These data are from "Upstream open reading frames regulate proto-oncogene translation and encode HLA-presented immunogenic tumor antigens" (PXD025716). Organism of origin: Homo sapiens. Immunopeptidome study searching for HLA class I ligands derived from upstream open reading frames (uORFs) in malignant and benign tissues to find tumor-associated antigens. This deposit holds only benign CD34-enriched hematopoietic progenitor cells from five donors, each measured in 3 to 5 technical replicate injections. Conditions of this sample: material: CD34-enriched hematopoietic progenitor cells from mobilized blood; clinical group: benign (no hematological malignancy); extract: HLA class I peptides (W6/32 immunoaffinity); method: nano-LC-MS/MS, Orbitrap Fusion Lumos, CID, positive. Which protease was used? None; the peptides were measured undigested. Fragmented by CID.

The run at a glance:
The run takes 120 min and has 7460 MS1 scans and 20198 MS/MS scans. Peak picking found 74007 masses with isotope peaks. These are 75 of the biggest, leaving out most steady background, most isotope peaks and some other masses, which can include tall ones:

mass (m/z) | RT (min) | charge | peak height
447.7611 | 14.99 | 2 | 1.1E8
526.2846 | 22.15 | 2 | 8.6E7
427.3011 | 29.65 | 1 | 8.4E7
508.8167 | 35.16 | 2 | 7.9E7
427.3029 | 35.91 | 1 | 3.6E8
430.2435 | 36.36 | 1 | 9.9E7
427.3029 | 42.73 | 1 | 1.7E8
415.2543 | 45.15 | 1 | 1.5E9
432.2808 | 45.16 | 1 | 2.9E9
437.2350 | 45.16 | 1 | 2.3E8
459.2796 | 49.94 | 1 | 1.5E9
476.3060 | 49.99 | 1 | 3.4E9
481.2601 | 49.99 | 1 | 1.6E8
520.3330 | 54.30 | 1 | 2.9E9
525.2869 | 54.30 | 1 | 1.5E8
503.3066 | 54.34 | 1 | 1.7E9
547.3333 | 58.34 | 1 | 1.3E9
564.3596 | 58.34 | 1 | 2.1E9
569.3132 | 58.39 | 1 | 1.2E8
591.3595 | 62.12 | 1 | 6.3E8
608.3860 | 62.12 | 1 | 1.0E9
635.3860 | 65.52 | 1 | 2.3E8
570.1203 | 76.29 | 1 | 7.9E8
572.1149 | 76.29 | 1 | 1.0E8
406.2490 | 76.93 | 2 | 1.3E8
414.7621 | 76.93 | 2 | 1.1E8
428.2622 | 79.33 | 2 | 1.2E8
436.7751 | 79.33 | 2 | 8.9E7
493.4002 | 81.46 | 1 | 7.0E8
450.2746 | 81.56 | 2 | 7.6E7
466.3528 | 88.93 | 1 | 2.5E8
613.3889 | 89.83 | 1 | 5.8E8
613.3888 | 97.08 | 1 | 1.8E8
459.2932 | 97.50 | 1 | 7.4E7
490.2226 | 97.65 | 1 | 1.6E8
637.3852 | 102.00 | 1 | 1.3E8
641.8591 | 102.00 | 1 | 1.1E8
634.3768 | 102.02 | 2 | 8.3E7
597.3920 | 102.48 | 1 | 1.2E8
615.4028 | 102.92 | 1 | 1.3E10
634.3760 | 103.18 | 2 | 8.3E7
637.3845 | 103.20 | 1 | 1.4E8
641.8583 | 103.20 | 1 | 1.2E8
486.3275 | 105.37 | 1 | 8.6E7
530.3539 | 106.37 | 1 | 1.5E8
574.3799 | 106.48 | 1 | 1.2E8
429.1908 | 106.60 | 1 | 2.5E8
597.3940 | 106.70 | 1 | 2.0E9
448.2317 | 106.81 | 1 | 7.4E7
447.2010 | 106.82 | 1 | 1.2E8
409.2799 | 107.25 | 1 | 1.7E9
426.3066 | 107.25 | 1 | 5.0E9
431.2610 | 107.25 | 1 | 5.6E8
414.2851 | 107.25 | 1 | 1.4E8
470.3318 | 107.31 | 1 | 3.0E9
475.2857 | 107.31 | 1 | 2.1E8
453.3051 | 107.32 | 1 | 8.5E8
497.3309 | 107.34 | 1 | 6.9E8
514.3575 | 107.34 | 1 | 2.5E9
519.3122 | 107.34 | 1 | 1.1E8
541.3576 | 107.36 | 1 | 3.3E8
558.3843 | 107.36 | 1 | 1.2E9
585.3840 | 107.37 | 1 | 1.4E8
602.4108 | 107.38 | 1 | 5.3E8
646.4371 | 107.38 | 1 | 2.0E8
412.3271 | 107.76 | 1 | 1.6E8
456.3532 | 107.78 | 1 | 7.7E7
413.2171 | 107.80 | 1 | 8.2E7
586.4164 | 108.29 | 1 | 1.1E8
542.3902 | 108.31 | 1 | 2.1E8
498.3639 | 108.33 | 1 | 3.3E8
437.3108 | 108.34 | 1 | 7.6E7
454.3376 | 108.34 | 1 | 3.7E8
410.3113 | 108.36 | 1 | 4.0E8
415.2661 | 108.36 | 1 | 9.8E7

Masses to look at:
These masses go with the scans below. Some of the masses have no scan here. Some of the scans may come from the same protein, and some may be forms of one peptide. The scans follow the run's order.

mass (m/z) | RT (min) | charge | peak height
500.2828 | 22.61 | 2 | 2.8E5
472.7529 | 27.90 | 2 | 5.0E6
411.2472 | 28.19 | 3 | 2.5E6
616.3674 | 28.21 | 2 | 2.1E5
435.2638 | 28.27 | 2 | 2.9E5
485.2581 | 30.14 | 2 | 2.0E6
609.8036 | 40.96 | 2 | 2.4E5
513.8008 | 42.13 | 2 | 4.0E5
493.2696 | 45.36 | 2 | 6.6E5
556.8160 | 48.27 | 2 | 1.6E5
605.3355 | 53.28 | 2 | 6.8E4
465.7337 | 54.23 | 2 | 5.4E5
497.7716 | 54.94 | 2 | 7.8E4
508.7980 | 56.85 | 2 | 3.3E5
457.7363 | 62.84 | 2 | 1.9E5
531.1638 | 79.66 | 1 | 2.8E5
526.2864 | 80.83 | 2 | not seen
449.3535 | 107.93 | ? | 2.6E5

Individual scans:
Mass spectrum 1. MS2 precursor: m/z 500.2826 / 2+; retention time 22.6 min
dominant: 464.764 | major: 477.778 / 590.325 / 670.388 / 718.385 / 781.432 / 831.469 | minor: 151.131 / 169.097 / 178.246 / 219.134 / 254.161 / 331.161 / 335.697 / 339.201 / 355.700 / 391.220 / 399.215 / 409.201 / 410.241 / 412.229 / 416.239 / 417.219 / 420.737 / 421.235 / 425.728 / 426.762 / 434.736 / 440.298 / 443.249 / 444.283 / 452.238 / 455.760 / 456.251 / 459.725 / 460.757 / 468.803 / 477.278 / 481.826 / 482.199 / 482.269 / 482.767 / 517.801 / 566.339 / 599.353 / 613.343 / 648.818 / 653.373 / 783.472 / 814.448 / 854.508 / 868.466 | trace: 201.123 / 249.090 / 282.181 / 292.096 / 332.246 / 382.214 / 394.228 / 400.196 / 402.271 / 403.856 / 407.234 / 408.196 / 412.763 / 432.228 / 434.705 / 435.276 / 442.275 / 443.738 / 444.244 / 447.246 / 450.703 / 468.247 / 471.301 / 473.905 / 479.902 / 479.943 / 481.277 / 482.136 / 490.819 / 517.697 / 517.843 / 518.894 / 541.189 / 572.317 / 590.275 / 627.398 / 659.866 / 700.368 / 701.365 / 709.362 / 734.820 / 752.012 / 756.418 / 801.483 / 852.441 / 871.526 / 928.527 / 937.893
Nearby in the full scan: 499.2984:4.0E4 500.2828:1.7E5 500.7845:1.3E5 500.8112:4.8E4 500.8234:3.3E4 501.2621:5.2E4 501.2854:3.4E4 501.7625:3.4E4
Ranking: {"APLQRSQSL": "near certain"}
Fragment matches:
y(2)	219.134
y(5)	590.325
y(6)	718.385
y(7)	831.469
y(7)^2+	416.239
y(8)	928.527
y(8)^2+	464.764
b(2)	169.097
b(3)	282.181
b(4)	410.241
b(5)	566.339
b(6)	653.373
b(7)	781.432
b(7)^2+	391.220
b(8)	868.466
b(8)^2+	434.736
y(2)-18	201.123
y(5)-18	572.317
y(6)-18	700.368
y(6)-17	701.365
y(7)-17	814.448
y(7)-18^2+	407.234
y(8)-18^2+	455.760
y(8)-17^2+	456.251
b(7)-18^2+	382.214
b(8)-18^2+	425.728
int(PLQ)	339.201

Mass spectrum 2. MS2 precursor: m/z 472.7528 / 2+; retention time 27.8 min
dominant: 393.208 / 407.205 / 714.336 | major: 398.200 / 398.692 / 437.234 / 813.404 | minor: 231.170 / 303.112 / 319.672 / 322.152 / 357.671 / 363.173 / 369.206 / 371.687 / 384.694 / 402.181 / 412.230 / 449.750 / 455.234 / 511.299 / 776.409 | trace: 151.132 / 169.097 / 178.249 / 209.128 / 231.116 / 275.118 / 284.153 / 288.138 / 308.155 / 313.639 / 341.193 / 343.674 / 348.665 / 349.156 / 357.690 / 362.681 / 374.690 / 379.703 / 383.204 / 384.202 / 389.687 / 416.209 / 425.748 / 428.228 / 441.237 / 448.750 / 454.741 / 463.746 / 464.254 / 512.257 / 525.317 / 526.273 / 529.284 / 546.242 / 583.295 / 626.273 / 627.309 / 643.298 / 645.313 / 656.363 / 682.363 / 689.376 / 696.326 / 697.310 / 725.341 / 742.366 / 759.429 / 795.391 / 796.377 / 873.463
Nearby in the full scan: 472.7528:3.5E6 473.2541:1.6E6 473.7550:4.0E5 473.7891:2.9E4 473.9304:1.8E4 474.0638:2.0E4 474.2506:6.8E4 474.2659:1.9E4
Ranking: {"APSRNGMVL": "near certain"}
Fragment matches:
y(2)	231.170
y(6)	689.376
y(7)	776.409
y(8)	873.463
y(8)^2+	437.234
b(2)	169.097
b(4)	412.230
b(5)	526.273
b(6)	583.295
b(7)	714.336
b(7)^2+	357.671
b(8)	813.404
b(8)^2+	407.205
y(7)-18^2+	379.703
y(8)-18^2+	428.228
b(7)-18	696.326
b(7)-17	697.310
b(7)-18^2+	348.665
b(7)-17^2+	349.156
b(8)-18	795.391
b(8)-17	796.377
b(8)-18^2+	398.200
b(8)-17^2+	398.692
precursor-18^2+	463.746
int(MV)	231.116
int(GMV)	288.138
int(NGM)	303.112
int(PSR)	341.193
int(NGMV)	402.181
int(PSRN)	455.234
int(PSRNG)	512.257
int(PSRNGM)	643.298

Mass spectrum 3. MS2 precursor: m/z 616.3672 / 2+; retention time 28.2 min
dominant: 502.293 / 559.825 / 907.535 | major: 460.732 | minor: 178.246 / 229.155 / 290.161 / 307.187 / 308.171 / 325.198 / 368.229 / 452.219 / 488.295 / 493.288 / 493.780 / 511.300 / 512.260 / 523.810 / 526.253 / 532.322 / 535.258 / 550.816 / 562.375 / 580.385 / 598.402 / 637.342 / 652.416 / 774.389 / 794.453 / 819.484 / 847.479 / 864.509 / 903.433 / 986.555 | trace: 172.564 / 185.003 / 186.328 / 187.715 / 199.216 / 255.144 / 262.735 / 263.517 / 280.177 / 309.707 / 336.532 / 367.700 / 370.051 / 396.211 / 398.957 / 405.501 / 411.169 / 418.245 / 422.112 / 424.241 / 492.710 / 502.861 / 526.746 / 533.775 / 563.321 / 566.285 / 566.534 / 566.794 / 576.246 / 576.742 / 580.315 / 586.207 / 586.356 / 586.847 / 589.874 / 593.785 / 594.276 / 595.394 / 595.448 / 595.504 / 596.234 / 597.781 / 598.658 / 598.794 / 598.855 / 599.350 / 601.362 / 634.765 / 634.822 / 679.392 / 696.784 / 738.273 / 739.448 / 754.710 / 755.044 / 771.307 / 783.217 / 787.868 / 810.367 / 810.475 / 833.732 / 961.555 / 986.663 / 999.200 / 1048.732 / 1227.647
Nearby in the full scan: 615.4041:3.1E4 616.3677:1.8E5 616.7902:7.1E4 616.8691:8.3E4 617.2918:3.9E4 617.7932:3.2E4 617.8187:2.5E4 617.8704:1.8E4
Ranking: {"APRPASGPIRPI": "near certain"}
Fragment matches:
y(2)	229.155
y(5)	595.394
y(6)	652.416
y(7)	739.448
y(8)	810.475
y(9)	907.535
y(10)^2+	532.322
b(3)	325.198
b(5)	493.288
b(6)	580.315
b(7)	637.342
b(8)^2+	367.700
b(9)	847.479
b(9)^2+	424.241
b(10)^2+	502.293
b(11)^2+	550.816
y(3)-17	368.229
y(10)-17^2+	523.810
b(3)-18	307.187
b(3)-17	308.171
b(10)-17	986.555
b(10)-17^2+	493.780
a(9)	819.484

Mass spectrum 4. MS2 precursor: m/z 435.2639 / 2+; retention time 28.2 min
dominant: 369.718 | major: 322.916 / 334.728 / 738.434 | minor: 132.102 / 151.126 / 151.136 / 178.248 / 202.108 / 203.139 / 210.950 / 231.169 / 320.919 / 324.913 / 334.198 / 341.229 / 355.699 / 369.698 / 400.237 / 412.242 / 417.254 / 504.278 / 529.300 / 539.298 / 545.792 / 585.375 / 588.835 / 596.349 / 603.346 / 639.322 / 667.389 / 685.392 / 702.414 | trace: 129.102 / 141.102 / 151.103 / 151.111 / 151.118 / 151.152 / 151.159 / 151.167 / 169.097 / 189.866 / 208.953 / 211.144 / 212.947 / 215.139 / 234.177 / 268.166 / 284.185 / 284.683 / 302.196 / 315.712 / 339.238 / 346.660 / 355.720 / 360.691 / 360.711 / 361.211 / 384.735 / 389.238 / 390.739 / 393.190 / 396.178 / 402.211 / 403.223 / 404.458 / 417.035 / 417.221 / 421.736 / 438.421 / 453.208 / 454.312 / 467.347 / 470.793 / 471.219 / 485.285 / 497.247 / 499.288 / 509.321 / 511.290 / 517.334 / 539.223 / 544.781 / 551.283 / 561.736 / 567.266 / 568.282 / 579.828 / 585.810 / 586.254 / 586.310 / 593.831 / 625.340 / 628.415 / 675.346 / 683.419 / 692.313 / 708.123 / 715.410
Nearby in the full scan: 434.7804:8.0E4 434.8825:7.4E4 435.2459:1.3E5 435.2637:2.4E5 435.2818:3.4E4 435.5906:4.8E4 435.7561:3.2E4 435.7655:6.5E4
Ranking: {"LARPASAAL": "near certain"}
Fragment matches:
y(1)	132.102
y(2)	203.139
y(4)	361.211
y(6)	529.300
y(7)	685.392
b(3)	341.229
b(5)	509.321
b(6)	596.349
b(7)	667.389
b(7)^2+	334.198
b(8)	738.434
b(8)^2+	369.718
y(6)-18	511.290
b(8)-18^2+	360.711

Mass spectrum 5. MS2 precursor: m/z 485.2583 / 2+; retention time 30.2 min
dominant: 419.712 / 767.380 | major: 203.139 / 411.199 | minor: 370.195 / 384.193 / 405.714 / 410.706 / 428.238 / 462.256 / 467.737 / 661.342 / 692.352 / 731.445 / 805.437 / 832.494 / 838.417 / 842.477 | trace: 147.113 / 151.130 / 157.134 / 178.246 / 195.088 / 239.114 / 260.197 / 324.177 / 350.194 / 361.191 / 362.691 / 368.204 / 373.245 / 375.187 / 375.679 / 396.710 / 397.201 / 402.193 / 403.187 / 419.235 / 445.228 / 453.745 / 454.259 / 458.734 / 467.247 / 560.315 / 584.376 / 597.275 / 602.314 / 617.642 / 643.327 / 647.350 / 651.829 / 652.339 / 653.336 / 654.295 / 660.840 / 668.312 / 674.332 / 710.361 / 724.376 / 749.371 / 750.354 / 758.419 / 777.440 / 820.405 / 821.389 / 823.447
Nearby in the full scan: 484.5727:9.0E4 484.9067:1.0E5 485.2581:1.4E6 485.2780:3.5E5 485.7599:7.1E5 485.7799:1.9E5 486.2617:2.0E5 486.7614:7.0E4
Ranking: {"GPPM(ox)PTGLAL": "likely"}
Fragment matches:
y(2)	203.139
y(4)	373.245
b(6)	597.275
b(7)	654.295
b(8)	767.380
b(9)	838.417
b(8)-18	749.371
b(9)-18	820.405
Probably co-isolated: HTFGGPLLK (2+, m/z 485.28): y(1) 147.113, b(2) 239.114, y(2) 260.197, y(6) 584.376, b(7) 710.361, y(7) 731.445, b(8) 823.447, y(8) 832.494

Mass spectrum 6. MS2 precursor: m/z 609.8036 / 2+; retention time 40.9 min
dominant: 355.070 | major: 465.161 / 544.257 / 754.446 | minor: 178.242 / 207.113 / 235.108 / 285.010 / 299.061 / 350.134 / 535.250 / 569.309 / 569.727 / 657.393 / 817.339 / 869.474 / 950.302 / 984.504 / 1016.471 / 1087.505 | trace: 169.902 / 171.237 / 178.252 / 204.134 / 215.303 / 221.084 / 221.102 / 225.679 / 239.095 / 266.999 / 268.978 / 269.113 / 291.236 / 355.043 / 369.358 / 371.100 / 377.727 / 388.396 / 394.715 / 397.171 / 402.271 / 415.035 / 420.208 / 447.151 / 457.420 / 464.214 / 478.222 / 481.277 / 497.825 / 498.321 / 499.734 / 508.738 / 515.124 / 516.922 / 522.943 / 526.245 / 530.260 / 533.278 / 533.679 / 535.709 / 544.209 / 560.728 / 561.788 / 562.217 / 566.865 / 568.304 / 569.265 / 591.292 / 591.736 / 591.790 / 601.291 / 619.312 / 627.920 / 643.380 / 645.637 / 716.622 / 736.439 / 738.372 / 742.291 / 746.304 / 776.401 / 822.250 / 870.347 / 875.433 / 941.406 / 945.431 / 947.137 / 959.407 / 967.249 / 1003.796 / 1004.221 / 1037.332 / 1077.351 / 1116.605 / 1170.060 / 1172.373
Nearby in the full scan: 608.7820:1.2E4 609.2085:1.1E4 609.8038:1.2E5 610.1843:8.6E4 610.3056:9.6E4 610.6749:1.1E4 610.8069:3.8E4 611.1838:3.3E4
Ranking: {"SFDDPPSAKAAI": "near certain"}
Fragment matches:
y(4)	402.271
y(7)	657.393
y(8)	754.446
y(8)^2+	377.727
y(9)	869.474
y(10)	984.504
b(2)	235.108
b(3)	350.134
b(4)	465.161
b(5)	562.217
b(7)	746.304
b(8)	817.339
b(9)	945.431
b(10)	1016.471
b(10)^2+	508.738
b(11)	1087.505
b(11)^2+	544.257
y(8)-18	736.439
b(4)-18	447.151
b(5)-18	544.209
b(9)-18^2+	464.214
b(10)-18^2+	499.734
b(11)-18^2+	535.250
a(2)	207.113
precursor-17^2+	601.291
int(DPPS)	397.171
int(PPSAK)	481.277

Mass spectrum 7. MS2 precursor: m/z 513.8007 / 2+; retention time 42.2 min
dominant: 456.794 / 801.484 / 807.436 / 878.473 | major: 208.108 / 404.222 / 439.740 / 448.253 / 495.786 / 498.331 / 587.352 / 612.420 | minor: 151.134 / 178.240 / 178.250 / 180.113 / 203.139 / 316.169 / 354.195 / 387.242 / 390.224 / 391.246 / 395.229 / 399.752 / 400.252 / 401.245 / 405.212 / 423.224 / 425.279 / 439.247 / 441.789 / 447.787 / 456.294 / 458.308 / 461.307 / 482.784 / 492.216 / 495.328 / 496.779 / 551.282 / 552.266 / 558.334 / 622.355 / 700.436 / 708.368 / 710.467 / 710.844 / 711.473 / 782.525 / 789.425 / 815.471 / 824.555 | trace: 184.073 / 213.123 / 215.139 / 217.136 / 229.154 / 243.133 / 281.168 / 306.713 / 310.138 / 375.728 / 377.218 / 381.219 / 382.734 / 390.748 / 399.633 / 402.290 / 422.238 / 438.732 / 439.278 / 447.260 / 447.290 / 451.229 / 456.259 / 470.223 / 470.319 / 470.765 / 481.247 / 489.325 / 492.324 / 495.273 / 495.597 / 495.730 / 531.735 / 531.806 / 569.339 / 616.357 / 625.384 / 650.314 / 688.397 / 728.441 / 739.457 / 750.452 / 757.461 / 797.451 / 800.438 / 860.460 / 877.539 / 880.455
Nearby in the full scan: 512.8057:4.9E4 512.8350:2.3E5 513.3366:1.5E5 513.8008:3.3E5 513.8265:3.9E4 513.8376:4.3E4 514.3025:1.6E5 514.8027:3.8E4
Ranking: {"QPTIERVAL": "near certain"}
Fragment matches:
y(2)	203.139
y(4)	458.308
y(5)	587.352
y(6)	700.436
y(7)	801.484
y(7)^2+	401.245
b(8)^2+	448.253
y(5)-18	569.339
b(2)-18	208.108
b(3)-17	310.138
b(4)-18	422.238
b(4)-17	423.224
b(5)-18	551.282
b(5)-17	552.266
b(6)-17	708.368
b(6)-18^2+	354.195
b(7)-17	807.436
b(7)-17^2+	404.222
b(8)-17	878.473
b(8)-18^2+	439.247
b(8)-17^2+	439.740
int(TI)	215.139
int(IE)	243.133
int(ERVA)	456.259

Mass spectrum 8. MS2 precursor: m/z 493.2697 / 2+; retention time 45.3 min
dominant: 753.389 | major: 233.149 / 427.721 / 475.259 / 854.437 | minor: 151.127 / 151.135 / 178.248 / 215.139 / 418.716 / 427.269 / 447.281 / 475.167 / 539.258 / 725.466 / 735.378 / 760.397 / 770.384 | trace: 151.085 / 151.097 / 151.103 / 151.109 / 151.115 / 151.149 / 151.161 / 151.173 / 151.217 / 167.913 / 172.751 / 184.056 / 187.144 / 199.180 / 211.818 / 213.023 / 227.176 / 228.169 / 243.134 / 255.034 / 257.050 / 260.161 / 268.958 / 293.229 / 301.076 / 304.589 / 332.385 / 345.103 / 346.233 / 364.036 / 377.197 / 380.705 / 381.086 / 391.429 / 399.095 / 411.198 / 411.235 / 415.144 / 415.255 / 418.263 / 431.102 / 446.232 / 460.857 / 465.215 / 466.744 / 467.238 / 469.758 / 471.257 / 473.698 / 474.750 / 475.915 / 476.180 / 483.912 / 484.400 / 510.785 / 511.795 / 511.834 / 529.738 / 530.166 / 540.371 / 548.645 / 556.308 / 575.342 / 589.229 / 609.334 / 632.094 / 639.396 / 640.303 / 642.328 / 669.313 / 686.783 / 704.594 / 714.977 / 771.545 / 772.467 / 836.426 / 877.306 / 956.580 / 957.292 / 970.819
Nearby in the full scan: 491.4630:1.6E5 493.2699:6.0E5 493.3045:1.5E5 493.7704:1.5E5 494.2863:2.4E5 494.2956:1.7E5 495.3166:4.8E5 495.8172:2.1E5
Ranking: {"NPQAQTITL": "near certain"}
Fragment matches:
y(2)	233.149
y(3)	346.233
y(4)	447.281
y(5)	575.342
b(4)	411.198
b(5)	539.258
b(6)	640.303
b(7)	753.389
b(8)	854.437
y(2)-18	215.139
b(7)-18	735.378
b(8)-18	836.426

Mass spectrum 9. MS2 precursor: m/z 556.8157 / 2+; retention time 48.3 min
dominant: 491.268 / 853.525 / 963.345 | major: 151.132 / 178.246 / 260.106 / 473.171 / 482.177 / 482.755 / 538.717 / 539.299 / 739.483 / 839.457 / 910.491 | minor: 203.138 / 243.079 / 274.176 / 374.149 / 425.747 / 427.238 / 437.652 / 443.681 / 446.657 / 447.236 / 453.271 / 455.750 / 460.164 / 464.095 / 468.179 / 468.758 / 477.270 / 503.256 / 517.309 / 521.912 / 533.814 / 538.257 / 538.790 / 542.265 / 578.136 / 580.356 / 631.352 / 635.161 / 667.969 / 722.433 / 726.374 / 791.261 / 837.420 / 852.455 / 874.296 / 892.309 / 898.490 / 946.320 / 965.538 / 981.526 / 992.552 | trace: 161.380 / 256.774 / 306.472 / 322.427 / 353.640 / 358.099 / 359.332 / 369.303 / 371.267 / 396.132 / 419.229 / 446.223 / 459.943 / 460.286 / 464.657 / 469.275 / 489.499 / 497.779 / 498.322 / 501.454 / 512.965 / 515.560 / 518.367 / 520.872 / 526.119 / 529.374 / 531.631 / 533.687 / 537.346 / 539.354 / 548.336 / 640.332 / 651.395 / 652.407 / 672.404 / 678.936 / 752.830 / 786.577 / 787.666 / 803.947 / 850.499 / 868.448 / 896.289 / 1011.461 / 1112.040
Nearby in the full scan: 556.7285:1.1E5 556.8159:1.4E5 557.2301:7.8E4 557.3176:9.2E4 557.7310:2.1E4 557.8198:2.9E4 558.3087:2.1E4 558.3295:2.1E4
Ranking: {"MQNPRVLAAL": "near certain"}
Fragment matches:
y(2)	203.138
y(3)	274.176
y(7)	739.483
y(8)	853.525
b(2)	260.106
b(3)	374.149
b(6)	726.374
b(7)	839.457
b(8)	910.491
b(8)^2+	455.750
b(9)	981.526
b(9)^2+	491.268
b(2)-17	243.079
b(8)-17^2+	447.236
b(9)-17^2+	482.755
int(PRVLA)	537.346

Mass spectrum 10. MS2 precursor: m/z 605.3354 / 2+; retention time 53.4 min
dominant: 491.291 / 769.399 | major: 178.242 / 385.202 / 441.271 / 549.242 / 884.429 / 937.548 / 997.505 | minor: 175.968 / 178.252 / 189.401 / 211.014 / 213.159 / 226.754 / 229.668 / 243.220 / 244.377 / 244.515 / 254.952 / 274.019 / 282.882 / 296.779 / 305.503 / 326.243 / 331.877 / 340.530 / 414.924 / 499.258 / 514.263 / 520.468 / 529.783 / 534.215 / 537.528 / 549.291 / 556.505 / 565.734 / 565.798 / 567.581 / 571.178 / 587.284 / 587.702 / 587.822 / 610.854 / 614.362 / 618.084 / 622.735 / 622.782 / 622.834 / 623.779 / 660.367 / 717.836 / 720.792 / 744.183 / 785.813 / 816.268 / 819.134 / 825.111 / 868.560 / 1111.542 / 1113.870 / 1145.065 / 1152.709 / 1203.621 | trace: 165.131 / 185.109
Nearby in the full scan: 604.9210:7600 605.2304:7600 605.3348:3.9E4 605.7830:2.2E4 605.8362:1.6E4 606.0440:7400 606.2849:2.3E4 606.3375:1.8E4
Ranking: unidentified

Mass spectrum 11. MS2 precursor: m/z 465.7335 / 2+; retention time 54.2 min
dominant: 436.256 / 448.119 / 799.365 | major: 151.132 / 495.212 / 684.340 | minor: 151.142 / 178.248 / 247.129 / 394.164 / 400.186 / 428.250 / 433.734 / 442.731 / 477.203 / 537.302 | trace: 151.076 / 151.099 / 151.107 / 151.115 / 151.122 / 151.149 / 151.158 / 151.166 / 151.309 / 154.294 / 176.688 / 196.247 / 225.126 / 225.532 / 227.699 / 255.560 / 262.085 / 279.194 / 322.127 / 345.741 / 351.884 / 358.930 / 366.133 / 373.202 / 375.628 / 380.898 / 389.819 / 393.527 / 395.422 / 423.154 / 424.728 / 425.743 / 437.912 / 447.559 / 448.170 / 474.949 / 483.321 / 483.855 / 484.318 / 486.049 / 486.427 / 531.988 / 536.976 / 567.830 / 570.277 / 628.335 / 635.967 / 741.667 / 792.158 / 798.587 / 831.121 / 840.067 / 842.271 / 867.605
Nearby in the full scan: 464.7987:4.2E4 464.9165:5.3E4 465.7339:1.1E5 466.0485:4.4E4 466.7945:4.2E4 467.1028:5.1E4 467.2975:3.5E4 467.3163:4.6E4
Ranking: {"APGPITM(ox)DL": "near certain"}
Fragment matches:
y(2)	247.129
y(3)	394.164
y(4)	495.212
b(5)	436.256
b(6)	537.302
b(7)	684.340
b(8)	799.365
y(4)-18	477.203
precursor-64^2+	433.734

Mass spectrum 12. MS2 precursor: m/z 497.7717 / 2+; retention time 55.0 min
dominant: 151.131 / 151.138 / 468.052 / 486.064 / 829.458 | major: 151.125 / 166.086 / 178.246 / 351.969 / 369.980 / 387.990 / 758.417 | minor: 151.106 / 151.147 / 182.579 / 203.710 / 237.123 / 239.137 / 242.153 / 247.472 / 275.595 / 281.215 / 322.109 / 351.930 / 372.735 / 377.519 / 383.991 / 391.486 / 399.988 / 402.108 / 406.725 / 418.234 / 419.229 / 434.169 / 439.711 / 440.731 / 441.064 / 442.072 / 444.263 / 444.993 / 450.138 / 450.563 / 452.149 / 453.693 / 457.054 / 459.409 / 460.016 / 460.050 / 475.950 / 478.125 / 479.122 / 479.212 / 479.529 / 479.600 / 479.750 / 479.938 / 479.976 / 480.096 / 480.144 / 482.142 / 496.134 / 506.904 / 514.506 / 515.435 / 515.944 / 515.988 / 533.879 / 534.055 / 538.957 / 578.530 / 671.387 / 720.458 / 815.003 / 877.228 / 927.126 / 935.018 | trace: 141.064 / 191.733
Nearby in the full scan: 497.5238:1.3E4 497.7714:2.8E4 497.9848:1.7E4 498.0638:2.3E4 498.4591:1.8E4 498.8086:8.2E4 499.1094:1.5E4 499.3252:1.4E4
Ranking: {"KPAFNLSAF": "very likely"}
Fragment matches:
y(1)	166.086
y(2)	237.123
b(4)	444.263
b(6)	671.387
b(7)	758.417
b(8)	829.458
y(4)-18	419.229

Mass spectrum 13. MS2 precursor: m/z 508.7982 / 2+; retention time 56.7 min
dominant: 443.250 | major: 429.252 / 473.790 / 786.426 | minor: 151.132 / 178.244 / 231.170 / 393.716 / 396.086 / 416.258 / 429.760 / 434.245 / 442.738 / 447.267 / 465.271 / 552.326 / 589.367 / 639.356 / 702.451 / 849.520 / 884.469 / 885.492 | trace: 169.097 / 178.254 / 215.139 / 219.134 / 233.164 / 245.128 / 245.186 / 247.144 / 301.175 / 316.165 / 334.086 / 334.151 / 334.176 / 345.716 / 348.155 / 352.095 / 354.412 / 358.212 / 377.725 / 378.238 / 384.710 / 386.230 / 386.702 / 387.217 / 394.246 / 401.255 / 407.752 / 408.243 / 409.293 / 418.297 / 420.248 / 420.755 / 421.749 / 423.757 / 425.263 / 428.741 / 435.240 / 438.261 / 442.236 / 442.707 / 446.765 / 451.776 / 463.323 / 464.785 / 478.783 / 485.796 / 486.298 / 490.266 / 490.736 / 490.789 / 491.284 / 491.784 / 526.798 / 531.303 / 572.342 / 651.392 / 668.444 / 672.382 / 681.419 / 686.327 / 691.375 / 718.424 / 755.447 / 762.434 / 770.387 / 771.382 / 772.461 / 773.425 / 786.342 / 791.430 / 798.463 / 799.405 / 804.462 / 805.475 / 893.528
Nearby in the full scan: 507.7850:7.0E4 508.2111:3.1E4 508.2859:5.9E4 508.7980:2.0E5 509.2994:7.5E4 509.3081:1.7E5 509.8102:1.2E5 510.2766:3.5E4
Ranking: {"NPRALSFVL": "very likely"}
Fragment matches:
y(2)	231.170
y(3)	378.238
y(4)	465.271
y(8)^2+	451.776
b(5)	552.326
b(6)	639.356
b(7)	786.426
b(7)^2+	393.716
b(8)	885.492
b(8)^2+	443.250
y(7)-18^2+	394.246
b(7)-18^2+	384.710
b(8)-18^2+	434.245
int(FV)	247.144
int(SFV)	334.176
Probably co-isolated: APFLSRTLL (2+, m/z 509.31): b(2) 169.097, y(2) 245.186, b(3) 316.165, b(4) 429.252, y(5) 589.367, b(6) 672.382, y(6) 702.451, b(7) 773.425, y(7) 849.520

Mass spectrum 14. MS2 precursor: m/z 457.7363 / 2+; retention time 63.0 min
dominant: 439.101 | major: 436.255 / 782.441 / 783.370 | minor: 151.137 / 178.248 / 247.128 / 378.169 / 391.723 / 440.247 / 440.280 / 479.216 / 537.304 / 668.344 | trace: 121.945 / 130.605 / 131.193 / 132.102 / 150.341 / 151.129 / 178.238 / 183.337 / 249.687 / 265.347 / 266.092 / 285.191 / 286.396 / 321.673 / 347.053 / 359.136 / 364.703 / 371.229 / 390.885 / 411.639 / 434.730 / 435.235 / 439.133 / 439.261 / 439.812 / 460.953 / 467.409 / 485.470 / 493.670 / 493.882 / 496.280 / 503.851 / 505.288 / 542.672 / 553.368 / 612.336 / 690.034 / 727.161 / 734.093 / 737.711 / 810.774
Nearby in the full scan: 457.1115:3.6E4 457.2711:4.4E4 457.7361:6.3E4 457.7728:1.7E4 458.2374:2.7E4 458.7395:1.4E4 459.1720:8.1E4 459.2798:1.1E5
Compared with scan 11, the neutral mass is about 15.99 Da lighter. Shared peaks include that scan's b(5), b(6) and y(2). Shifted by that mass: that scan's b(7) to 668.344, b(8) to 783.370, y(3) to 378.169, y(4) to 479.216.
Ranking: {"APGPITMDL": "near certain"}
Fragment matches:
y(1)	132.102
y(2)	247.128
y(3)	378.169
y(4)	479.216
b(5)	436.255
b(6)	537.304
b(7)	668.344
b(8)	783.370

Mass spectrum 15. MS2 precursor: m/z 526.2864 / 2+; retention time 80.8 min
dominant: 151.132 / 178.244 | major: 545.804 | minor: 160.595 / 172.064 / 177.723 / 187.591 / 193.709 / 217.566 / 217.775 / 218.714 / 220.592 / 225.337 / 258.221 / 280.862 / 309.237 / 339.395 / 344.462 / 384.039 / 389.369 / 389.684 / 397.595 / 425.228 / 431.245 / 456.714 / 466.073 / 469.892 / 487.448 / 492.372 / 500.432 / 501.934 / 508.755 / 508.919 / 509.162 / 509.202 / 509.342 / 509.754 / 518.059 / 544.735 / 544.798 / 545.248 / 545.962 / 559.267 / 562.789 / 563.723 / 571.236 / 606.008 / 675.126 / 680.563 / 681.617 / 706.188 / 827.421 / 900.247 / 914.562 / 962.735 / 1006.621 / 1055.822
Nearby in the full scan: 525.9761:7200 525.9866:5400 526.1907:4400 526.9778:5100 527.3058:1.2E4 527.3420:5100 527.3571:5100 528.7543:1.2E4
Ranking: not identified

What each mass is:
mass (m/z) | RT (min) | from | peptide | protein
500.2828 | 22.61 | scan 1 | APLQRSQSL | TBC1D22A
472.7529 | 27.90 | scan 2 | APSRNGMVL | RPL13
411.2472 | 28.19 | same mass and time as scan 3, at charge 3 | APRPASGPIRPI | RPL13
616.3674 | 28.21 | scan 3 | APRPASGPIRPI | RPL13
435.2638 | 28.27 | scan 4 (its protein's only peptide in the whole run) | LARPASAAL | MDH2 (rests on one peptide)
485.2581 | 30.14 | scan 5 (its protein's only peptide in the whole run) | GPPM(ox)PTGLAL (uncertain) | DAGLA, if the peptide is right (rests on one peptide)
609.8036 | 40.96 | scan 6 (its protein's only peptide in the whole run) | SFDDPPSAKAAI | TAF15 (or a close relative) (rests on one peptide)
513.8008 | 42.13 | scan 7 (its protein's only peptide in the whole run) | QPTIERVAL | WDR43 (rests on one peptide)
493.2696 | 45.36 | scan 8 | NPQAQTITL | SP1
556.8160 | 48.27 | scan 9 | MQNPRVLAAL | NAP1L4
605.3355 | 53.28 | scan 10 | unlabelled | -
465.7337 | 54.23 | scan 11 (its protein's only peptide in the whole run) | APGPITM(ox)DL | ARHGDIB (rests on one peptide)
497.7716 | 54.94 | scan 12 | KPAFNLSAF | NUP153
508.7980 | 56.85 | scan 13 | NPRALSFVL | -
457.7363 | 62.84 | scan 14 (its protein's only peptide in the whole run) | APGPITMDL | ARHGDIB (rests on one peptide)
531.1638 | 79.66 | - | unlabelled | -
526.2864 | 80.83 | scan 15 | unlabelled | -
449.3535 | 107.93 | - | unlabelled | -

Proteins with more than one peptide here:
- Scans 2 and 3: 2 peptides of Large ribosomal subunit protein eL13 (RPL13, P26373). These scans cover residues 2-10 and 47-58 of its 211 residues.